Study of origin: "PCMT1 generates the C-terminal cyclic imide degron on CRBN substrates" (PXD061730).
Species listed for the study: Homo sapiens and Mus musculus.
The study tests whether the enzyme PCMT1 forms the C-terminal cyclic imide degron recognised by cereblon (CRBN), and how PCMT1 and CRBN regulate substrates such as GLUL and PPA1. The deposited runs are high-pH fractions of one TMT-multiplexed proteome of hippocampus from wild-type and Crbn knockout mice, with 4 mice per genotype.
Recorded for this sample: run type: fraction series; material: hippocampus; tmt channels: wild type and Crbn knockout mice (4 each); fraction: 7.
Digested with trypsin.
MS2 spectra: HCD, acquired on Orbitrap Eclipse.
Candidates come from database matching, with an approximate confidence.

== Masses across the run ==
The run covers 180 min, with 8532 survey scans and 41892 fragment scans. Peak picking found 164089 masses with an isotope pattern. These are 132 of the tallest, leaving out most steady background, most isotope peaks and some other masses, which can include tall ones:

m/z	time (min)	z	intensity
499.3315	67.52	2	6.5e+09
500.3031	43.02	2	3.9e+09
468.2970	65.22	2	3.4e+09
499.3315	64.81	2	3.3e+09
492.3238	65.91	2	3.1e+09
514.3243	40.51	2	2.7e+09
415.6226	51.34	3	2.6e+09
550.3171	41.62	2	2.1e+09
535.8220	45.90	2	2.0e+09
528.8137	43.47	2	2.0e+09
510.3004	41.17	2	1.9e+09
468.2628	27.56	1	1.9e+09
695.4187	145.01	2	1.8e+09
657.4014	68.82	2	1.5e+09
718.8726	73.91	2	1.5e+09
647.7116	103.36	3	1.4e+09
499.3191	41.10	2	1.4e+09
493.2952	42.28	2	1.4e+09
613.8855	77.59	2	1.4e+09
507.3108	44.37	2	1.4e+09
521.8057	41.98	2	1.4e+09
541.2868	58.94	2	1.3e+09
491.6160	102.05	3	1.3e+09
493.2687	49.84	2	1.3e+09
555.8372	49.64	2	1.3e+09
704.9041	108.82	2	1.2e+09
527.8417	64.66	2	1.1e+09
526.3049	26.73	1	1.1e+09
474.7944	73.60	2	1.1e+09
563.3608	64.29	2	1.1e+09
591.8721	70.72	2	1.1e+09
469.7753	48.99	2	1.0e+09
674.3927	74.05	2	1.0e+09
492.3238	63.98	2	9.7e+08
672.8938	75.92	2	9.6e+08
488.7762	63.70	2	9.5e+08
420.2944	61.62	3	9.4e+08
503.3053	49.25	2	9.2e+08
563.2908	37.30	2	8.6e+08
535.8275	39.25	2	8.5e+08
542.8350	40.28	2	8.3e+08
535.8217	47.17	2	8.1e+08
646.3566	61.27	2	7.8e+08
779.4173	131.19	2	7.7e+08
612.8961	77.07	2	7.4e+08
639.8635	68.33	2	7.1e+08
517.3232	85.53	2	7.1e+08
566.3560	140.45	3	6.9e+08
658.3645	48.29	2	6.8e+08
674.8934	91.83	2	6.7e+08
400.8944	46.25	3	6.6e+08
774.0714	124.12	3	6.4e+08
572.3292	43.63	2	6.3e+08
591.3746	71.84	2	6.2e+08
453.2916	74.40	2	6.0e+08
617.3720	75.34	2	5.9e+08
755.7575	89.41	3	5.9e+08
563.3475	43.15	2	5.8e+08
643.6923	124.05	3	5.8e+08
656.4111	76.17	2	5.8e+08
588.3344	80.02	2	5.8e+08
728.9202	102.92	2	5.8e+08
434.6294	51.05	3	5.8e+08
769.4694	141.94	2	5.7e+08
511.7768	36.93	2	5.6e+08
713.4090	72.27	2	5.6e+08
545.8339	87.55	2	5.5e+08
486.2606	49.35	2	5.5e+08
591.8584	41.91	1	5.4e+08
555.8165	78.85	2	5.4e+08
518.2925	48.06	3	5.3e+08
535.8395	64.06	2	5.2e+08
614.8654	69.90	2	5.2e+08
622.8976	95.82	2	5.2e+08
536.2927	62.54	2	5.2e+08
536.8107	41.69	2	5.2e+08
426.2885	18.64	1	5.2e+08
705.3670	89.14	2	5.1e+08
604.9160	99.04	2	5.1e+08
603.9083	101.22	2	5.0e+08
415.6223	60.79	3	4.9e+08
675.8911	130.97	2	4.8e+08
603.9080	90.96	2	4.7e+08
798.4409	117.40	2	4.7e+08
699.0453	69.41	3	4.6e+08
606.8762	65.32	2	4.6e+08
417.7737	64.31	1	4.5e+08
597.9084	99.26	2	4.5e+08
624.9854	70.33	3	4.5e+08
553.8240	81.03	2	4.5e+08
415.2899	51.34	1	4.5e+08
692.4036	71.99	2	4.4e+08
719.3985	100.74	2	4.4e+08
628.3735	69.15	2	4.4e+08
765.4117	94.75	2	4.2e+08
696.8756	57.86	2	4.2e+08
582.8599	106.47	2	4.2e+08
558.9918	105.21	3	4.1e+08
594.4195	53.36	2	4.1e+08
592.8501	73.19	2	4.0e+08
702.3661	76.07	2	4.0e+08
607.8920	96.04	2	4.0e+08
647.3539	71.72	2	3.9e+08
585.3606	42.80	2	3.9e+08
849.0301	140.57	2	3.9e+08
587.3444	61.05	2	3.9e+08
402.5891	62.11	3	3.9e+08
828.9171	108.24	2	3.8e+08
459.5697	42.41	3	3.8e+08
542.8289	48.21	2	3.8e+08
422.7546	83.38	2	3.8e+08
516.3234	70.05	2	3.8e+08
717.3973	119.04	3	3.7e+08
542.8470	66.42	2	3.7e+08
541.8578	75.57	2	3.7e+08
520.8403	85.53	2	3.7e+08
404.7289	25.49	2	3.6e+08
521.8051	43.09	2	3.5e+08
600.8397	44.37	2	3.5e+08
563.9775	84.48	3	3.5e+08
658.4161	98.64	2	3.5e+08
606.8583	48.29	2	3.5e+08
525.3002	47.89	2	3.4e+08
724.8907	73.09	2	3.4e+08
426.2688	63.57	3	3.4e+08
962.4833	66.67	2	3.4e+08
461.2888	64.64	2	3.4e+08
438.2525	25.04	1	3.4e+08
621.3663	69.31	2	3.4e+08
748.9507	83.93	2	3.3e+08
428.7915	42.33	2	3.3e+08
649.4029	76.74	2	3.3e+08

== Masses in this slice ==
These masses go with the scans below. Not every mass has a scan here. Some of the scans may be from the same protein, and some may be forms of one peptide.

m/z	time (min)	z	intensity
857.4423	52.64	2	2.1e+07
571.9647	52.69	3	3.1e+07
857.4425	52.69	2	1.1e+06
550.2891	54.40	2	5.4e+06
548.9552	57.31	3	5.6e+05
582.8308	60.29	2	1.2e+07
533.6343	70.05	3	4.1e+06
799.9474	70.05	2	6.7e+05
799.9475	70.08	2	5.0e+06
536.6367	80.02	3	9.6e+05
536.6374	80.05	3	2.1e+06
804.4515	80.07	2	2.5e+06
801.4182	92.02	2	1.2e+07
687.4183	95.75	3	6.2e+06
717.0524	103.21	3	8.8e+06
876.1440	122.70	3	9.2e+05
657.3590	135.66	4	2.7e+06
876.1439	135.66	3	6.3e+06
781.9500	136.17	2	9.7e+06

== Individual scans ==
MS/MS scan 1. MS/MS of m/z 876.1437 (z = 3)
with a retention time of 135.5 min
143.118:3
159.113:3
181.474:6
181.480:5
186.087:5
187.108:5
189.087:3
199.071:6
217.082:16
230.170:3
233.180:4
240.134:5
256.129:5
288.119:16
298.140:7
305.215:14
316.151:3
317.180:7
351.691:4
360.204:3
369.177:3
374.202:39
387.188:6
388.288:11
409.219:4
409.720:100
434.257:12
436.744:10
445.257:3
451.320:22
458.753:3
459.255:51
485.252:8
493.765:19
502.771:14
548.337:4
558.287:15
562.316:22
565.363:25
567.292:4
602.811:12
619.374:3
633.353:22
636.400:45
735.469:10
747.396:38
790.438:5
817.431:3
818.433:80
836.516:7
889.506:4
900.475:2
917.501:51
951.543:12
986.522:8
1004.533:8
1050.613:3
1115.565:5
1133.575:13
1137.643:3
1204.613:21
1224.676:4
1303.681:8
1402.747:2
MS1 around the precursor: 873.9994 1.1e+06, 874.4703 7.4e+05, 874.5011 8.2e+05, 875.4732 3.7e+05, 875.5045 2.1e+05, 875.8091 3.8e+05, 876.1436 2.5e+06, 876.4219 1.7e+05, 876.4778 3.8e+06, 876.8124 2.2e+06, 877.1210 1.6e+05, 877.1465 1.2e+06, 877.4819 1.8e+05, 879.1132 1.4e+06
Assigned peaks:
451.320	y1
565.363	y2
636.400	y3
735.469	y4
836.516	y5
951.543	y6
1050.613	y7
1137.643	y8
1224.676	y9
434.257	b1
562.316	b2
633.353	b3
747.396	b4
818.433	b5
917.501	b6
1004.533	b7
1133.575	b8
1204.613	b9
1303.681	b10
1402.747	b11
548.337	y2-NH3
619.374	y3-NH3
900.475	b6-NH3
986.522	b7-H2O
1115.565	b8-H2O
790.438	a5
889.506	a6
159.113	internal-VS-CO
186.087	internal-AN
187.108	internal-VS
189.087	internal-SE-CO
199.071	internal-SE-H2O
217.082	internal-SE
288.119	internal-SEA
298.140	internal-VSE-H2O
316.151	internal-VSE
387.188	internal-AVSE
305.215	tag ion
Best hit: [TMTpro]-EQANAVSEAVVSSVN[Deamidated]TVANK[TMTpro] - secure
Source protein: Gamma-synuclein (Sncg, Q9Z0F7)

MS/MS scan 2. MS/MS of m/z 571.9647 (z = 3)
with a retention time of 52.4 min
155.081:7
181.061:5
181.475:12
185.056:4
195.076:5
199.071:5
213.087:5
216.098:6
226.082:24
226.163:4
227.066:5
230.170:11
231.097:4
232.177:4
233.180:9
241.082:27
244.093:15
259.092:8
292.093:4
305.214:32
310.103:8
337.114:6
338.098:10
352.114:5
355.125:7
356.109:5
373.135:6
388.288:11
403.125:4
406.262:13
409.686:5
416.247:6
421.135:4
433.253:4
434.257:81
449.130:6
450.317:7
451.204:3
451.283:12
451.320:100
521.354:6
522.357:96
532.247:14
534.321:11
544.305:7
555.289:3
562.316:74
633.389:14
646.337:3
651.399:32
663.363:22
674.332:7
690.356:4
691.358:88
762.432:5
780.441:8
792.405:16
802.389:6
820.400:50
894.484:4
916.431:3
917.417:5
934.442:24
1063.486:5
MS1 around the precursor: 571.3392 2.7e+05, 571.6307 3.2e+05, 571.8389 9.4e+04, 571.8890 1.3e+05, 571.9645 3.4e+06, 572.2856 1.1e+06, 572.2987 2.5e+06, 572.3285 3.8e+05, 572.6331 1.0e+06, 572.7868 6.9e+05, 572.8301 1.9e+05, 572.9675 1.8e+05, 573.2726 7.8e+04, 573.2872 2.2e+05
Assigned peaks:
451.320	y1
226.163	y1^2
522.357	y2
651.399	y3
780.441	y4
894.484	y5
434.257	b1
562.316	b2
691.358	b3
820.400	b4
934.442	b5
1063.486	b6
633.389	y3-H2O
762.432	y4-H2O
544.305	b2-H2O
674.332	b3-NH3
802.389	b4-H2O
916.431	b5-H2O
917.417	b5-NH3
406.262	a1
534.321	a2
663.363	a3
792.405	a4
216.098	internal-EN-CO
226.082	internal-EN-H2O
231.097	internal-EE-CO
241.082	internal-EE-H2O
244.093	internal-EN
259.092	internal-EE
355.125	internal-EEN-H2O
373.135	internal-EEN
305.214	tag ion
Best hit: [TMTpro]-EQEENEEAK[TMTpro] - secure
Source protein: Gamma-synuclein (Sncg, Q9Z0F7)

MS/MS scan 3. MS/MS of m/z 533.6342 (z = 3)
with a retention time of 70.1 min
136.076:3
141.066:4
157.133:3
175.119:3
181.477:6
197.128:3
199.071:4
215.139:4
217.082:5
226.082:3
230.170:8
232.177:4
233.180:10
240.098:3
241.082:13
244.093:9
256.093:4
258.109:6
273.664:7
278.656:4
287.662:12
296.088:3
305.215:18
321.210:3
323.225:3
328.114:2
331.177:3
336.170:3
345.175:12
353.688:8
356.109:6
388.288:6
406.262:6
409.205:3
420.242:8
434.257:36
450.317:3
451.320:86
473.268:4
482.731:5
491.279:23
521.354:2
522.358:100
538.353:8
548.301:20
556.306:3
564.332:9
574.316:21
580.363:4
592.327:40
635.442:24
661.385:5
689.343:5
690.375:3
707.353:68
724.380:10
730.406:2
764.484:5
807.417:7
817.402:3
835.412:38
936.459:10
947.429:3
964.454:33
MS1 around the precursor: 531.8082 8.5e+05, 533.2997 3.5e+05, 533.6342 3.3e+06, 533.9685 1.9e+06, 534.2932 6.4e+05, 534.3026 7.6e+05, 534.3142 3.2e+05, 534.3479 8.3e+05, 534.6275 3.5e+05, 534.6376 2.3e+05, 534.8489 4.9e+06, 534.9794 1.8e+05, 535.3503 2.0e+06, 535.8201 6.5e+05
Assigned peaks:
451.320	y1
522.358	y2
635.442	y3
764.484	y4
434.257	b1
491.279	b2
592.327	b3
707.353	b4
835.412	b5
964.454	b6
473.268	b2-H2O
574.316	b3-H2O
689.343	b4-H2O
817.402	b5-H2O
947.429	b6-NH3
406.262	a1
564.332	a3
807.417	a5
936.459	a6
199.071	internal-TD-H2O
217.082	internal-TD
240.098	internal-QE-H2O
244.093	internal-DQ
258.109	internal-QE
305.215	tag ion
Best hit: [TMTpro]-EGTDQELAK[TMTpro] - secure
Source protein: Nuclear mitotic apparatus protein 1 (Numa1, E9Q7G0)

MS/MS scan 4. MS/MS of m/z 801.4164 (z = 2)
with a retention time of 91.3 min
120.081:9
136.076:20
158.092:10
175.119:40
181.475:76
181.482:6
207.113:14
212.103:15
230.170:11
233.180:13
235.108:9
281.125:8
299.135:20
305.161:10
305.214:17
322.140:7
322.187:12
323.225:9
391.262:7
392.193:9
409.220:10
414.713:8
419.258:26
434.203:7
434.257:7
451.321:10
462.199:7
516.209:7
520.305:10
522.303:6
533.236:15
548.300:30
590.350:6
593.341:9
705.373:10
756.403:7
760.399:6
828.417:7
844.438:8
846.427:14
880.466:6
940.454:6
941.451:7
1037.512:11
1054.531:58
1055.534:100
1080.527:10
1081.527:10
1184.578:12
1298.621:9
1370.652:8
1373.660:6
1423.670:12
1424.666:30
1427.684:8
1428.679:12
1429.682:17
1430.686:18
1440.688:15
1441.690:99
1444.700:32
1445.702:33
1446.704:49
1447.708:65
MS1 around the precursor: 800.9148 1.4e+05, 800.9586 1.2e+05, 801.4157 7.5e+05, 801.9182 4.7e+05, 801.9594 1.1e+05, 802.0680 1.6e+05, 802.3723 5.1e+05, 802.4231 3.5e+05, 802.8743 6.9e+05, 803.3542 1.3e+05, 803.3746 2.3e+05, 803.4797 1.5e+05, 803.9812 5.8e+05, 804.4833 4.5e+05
Assigned peaks:
175.119	y1
322.187	y2
409.220	y3
522.303	y4
593.341	y5
756.403	y6
1054.531	y9
419.258	b1
548.300	b2
846.427	b5
1080.527	b7
158.092	y1-NH3
305.161	y2-NH3
392.193	y3-NH3
940.454	y8-NH3
1037.512	y9-NH3
828.417	b5-H2O
391.262	a1
520.305	a2
281.125	internal-PNS-H2O
299.135	internal-PNS
322.140	internal-SYA
462.199	internal-PNSY
533.236	internal-PNSYA
120.081	imm F
136.076	imm Y
305.214	tag ion
941.451	y8-NH3 13C
1081.527	b7 13C
Best hit: [TMTpro]-NEPNSYAISFR - secure
Source protein: 1-phosphatidylinositol 4,5-bisphosphate phosphodiesterase gamma-1 (Plcg1, Q62077)

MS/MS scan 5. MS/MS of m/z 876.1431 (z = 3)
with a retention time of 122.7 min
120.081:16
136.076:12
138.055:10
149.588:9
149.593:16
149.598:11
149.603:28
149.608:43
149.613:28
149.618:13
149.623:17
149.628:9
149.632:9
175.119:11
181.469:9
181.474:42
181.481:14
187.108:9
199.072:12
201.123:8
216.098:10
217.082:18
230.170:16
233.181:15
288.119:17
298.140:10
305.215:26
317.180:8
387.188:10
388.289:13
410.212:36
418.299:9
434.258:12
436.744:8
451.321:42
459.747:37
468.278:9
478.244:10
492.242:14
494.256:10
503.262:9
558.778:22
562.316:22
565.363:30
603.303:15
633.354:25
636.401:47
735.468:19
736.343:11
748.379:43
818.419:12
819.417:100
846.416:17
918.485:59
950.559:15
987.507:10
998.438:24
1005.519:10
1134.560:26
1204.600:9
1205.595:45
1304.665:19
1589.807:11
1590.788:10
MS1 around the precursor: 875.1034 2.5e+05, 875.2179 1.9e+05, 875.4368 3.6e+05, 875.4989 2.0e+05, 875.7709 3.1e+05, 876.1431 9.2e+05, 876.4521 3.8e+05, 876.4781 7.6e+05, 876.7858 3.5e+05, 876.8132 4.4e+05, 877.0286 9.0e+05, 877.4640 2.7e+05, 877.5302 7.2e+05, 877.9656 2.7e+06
The same precursor as scan 1, but 13 min earlier. A modification may sit on another residue here, which would move the fragments between the two sites. Shared peaks include that scan's b1, b2, b3, y1, y2, y3 and y4.
Assigned peaks:
451.321	y1
565.363	y2
636.401	y3
735.468	y4
950.559	y6
434.258	b1
562.316	b2
633.354	b3
748.379	b4
819.417	b5
918.485	b6
1005.519	b7
1134.560	b8
1205.595	b9
1304.665	b10
987.507	b7-H2O
187.108	internal-VS
199.072	internal-SE-H2O
201.123	internal-TV
216.098	internal-NT
217.082	internal-SE
288.119	internal-SEA
387.188	internal-AVSE
305.215	tag ion
Best hit: [TMTpro]-EQAN[Deamidated]AVSEAVVSSVNTVANK[TMTpro] - secure
Source protein: Gamma-synuclein (Sncg, Q9Z0F7)

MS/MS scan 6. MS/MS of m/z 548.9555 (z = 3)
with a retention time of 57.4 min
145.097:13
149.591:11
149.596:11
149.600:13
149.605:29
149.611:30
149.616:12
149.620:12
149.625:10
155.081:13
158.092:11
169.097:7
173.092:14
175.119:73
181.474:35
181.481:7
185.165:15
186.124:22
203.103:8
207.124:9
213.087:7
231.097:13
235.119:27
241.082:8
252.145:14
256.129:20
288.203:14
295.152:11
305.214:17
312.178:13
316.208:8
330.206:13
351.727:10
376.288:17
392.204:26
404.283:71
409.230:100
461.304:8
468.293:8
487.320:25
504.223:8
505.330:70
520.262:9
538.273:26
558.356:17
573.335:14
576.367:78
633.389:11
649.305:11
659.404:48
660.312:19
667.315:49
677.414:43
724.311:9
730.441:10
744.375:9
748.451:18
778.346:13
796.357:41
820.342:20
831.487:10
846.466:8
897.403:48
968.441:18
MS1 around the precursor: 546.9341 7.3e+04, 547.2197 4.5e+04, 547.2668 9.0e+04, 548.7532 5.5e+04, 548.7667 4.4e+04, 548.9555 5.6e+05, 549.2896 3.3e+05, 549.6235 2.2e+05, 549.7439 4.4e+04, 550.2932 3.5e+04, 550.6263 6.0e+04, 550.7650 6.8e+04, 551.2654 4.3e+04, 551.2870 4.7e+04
Assigned peaks:
175.119	y1
312.178	y2
409.230	y3
538.273	y4
667.315	y5
796.357	y6
897.403	y7
968.441	y8
404.283	b1
505.330	b2
576.367	b3
677.414	b4
748.451	b5
158.092	y1-NH3
295.152	y2-NH3
392.204	y3-NH3
520.262	y4-H2O
649.305	y5-H2O
778.346	y6-H2O
487.320	b2-H2O
558.356	b3-H2O
659.404	b4-H2O
730.441	b5-H2O
831.487	b6-H2O
376.288	a1
145.097	internal-TA-CO
155.081	internal-TA-H2O
173.092	internal-TA
203.103	internal-TE-CO
207.124	internal-PH-CO
213.087	internal-TE-H2O
231.097	internal-TE
235.119	internal-PH
305.214	tag ion
Best hit: [TMTpro]-VTATATEEEPHR - secure
Source protein: SH2 domain-containing adapter protein E (She, Q8BSD5)

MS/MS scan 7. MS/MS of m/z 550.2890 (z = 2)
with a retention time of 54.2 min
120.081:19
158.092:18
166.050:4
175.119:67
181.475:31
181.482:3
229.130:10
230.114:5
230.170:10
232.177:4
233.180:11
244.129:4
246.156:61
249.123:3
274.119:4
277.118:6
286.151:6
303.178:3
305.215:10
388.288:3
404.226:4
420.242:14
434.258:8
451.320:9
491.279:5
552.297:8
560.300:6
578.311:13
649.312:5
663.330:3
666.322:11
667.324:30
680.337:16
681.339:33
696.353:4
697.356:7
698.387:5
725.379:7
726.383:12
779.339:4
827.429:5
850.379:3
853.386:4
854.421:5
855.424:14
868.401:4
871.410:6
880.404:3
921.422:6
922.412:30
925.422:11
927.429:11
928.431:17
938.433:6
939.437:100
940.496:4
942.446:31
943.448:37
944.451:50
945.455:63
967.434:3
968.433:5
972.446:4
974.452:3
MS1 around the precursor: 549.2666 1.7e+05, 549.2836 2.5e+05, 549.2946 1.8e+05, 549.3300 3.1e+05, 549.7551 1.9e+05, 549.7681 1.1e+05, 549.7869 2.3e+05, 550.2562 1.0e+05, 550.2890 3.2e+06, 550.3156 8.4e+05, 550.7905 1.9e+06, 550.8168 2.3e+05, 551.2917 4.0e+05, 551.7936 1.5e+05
Assigned peaks:
175.119	y1
246.156	y2
666.322	y6
434.258	b1
491.279	b2
578.311	b3
725.379	b4
854.421	b5
158.092	y1-NH3
229.130	y2-NH3
560.300	b3-H2O
120.081	imm F
305.215	tag ion
Best hit: [TMTpro]-EGSFEAR - secure
Source protein: 1-phosphatidylinositol 4,5-bisphosphate phosphodiesterase gamma-1 (Plcg1, Q62077)

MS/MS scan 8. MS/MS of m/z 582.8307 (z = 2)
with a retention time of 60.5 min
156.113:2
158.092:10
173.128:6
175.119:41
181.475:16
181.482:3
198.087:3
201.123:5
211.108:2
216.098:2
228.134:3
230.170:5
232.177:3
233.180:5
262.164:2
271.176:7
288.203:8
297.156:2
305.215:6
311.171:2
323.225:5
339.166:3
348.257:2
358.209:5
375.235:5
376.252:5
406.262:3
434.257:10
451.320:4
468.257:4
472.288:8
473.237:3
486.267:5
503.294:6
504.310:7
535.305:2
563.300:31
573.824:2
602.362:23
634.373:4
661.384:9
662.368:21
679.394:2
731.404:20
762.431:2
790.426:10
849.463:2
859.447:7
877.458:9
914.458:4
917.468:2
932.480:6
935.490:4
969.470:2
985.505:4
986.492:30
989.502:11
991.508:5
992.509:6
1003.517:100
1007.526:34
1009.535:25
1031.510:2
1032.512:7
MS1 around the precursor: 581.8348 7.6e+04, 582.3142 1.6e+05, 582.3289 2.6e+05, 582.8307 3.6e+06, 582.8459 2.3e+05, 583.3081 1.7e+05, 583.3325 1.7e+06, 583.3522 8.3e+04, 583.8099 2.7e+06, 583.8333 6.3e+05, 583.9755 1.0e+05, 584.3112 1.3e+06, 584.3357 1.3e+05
Assigned peaks:
175.119	y1
288.203	y2
375.235	y3
503.294	y4
602.362	y5
731.404	y6
434.257	b1
563.300	b2
662.368	b3
790.426	b4
877.458	b5
158.092	y1-NH3
271.176	y2-NH3
358.209	y3-NH3
486.267	y4-NH3
859.447	b5-H2O
406.262	a1
535.305	a2
634.373	a3
762.431	a4
849.463	a5
573.824	prec-H2O^2
305.215	tag ion
Best hit: [TMTpro]-EEVQSLR - probable
Source protein: Nuclear mitotic apparatus protein 1 (Numa1, E9Q7G0) (or a close relative)

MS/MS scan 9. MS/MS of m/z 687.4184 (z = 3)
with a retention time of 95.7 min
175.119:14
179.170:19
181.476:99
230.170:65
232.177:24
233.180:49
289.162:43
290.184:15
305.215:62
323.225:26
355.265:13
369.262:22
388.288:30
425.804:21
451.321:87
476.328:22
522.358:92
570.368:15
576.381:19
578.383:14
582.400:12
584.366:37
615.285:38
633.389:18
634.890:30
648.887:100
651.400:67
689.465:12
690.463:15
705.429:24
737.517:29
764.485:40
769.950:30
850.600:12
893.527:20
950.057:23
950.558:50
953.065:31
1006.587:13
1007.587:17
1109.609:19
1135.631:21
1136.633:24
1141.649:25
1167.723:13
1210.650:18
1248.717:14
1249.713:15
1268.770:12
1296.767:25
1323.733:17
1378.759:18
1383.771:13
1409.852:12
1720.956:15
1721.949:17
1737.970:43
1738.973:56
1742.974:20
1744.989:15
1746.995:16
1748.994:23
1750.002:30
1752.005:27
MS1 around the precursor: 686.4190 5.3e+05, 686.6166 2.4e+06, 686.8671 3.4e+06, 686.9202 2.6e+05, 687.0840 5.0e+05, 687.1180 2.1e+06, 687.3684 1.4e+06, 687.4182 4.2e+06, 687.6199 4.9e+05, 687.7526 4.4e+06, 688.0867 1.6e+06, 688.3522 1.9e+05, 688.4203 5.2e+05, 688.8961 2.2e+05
Assigned peaks:
451.321	y1
522.358	y2
651.400	y3
764.485	y4
893.527	y5
1109.609	y7
1210.650	y8
1323.733	y9
737.517	b1
369.262	b1^2
850.600	b2
425.804	b2^2
476.328	b3^2
1167.723	b5
584.366	b5^2
1296.767	b6
648.887	b6^2
1409.852	b7
705.429	b7^2
769.950	b8^2
633.389	y3-H2O
1268.770	a6
305.215	tag ion
Best hit: [TMTpro]-K[TMTpro]LTSEEIEAK[TMTpro] - secure
Source protein: Cullin-5 (Cul5, Q9D5V5)

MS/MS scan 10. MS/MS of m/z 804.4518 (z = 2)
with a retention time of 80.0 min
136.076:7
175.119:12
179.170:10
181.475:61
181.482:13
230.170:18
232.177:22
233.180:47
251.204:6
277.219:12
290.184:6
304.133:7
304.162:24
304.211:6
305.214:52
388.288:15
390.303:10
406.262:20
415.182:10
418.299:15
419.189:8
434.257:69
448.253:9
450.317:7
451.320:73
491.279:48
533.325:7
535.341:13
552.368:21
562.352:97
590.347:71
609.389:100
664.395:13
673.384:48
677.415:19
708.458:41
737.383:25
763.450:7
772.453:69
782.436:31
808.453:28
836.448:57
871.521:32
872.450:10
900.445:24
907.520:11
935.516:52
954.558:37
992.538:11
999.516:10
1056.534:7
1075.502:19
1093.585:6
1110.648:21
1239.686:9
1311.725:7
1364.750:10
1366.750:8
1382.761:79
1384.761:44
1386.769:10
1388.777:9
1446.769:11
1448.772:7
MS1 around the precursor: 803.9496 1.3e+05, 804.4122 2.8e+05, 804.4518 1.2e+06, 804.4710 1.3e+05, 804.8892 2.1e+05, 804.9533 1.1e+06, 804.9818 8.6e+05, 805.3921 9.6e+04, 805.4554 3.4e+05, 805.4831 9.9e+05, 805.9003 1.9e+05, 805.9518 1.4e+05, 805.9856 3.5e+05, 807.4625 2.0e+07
Assigned peaks:
451.320	y1
552.368	y2
609.389	y3
708.458	y4
871.521	y5
434.257	b1
491.279	b2
590.347	b3
737.383	b4
900.445	b5
999.516	b6
1056.534	b7
535.341	y2-NH3
954.558	y6-CH4SO
1110.648	y8-CH4SO
673.384	b4-CH4SO
836.448	b5-CH4SO
935.516	b6-CH4SO
992.538	b7-CH4SO
1093.585	b8-CH4SO
406.262	a1
562.352	a3
872.450	a5
772.453	prec-CH4SO^2
304.133	internal-GVM[Oxidation]
136.076	imm Y
305.214	tag ion
Best hit: [TMTpro]-EGVM[Oxidation]YVGTK[TMTpro] - secure
Source protein: Gamma-synuclein (Sncg, Q9Z0F7)

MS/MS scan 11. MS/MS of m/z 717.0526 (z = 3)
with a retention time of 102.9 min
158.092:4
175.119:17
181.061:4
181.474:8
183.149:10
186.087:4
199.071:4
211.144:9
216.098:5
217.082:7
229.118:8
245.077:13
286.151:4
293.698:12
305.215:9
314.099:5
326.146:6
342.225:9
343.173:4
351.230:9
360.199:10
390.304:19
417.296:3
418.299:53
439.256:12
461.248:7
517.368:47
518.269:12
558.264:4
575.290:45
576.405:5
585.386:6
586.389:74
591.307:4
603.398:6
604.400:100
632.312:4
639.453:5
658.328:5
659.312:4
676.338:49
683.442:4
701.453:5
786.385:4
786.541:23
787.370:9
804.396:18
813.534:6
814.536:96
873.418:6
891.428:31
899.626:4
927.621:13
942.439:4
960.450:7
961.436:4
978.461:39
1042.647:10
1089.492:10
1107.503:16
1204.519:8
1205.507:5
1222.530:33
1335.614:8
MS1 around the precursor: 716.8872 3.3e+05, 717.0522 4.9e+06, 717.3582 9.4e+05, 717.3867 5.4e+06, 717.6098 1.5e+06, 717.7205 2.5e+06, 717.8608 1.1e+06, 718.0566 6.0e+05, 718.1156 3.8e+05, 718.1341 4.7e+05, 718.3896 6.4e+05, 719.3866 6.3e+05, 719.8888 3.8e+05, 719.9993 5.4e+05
Assigned peaks:
175.119	y1
360.199	y3
461.248	y4
518.269	y5
575.290	y6
676.338	y7
804.396	y8
891.428	y9
978.461	y10
1107.503	y11
1222.530	y12
1335.614	y13
418.299	b1
517.368	b2
604.400	b3
701.453	b4
814.536	b5
927.621	b6
1042.647	b7
158.092	y1-NH3
286.151	y2-NH3
343.173	y3-NH3
558.264	y6-NH3
658.328	y7-H2O
659.312	y7-NH3
786.385	y8-H2O
787.370	y8-NH3
873.418	y9-H2O
960.450	y10-H2O
961.436	y10-NH3
1089.492	y11-H2O
1204.519	y12-H2O
1205.507	y12-NH3
586.389	b3-H2O
683.442	b4-H2O
390.304	a1
576.405	a3
786.541	a5
899.626	a6
183.149	internal-PL-CO
186.087	internal-GQ
199.071	internal-ES-H2O
211.144	internal-PL
216.098	internal-SQ
217.082	internal-ES
229.118	internal-ID
245.077	internal-DE
439.256	internal-PLID
305.215	tag ion
Best hit: [TMTpro]-IVSPLIDESSQTGGTGQR - secure
Source protein: Dual specificity calcium/calmodulin-dependent 3',5'-cyclic nucleotide phosphodiesterase 1C (Pde1c, Q64338)

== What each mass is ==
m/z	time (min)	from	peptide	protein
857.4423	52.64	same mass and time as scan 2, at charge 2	[TMTpro]-EQEENEEAK[TMTpro]	Sncg
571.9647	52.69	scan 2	[TMTpro]-EQEENEEAK[TMTpro]	Sncg
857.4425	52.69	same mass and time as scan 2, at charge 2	[TMTpro]-EQEENEEAK[TMTpro]	Sncg
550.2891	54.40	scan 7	[TMTpro]-EGSFEAR	Plcg1
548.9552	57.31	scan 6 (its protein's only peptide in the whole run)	[TMTpro]-VTATATEEEPHR	She (rests on one peptide)
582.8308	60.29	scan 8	[TMTpro]-EEVQSLR	Numa1 (or a close relative)
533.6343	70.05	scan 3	[TMTpro]-EGTDQELAK[TMTpro]	Numa1
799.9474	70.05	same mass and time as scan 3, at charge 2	[TMTpro]-EGTDQELAK[TMTpro]	Numa1
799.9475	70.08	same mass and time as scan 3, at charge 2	[TMTpro]-EGTDQELAK[TMTpro]	Numa1
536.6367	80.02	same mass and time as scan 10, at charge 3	[TMTpro]-EGVM[Oxidation]YVGTK[TMTpro]	Sncg
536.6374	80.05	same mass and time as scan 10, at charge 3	[TMTpro]-EGVM[Oxidation]YVGTK[TMTpro]	Sncg
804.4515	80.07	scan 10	[TMTpro]-EGVM[Oxidation]YVGTK[TMTpro]	Sncg
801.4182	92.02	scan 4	[TMTpro]-NEPNSYAISFR	Plcg1
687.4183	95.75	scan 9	[TMTpro]-K[TMTpro]LTSEEIEAK[TMTpro]	Cul5
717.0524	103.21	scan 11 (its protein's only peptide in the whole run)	[TMTpro]-IVSPLIDESSQTGGTGQR	Pde1c (rests on one peptide)
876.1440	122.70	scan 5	[TMTpro]-EQAN[Deamidated]AVSEAVVSSVNTVANK[TMTpro]	Sncg
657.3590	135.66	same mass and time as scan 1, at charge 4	[TMTpro]-EQANAVSEAVVSSVN[Deamidated]TVANK[TMTpro]	Sncg
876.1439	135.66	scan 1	[TMTpro]-EQANAVSEAVVSSVN[Deamidated]TVANK[TMTpro]	Sncg
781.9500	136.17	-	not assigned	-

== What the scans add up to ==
- Scans 1, 2, 5 and 10: 3 peptides of Gamma-synuclein (Sncg, Q9Z0F7). These scans cover residues 35-43, 61-80 and 111-119 of its 123 residues.
- Scans 3 and 8: 2 peptides of Nuclear mitotic apparatus protein 1 (Numa1, E9Q7G0). These scans cover residues 1047-1055 and 1288-1294 of its 2094 residues. 1 of the peptides could also come from a close relative.
- Scans 4 and 7: 2 peptides of 1-phosphatidylinositol 4,5-bisphosphate phosphodiesterase gamma-1 (Plcg1, Q62077). These scans cover residues 697-707 and 1246-1252 of its 1302 residues.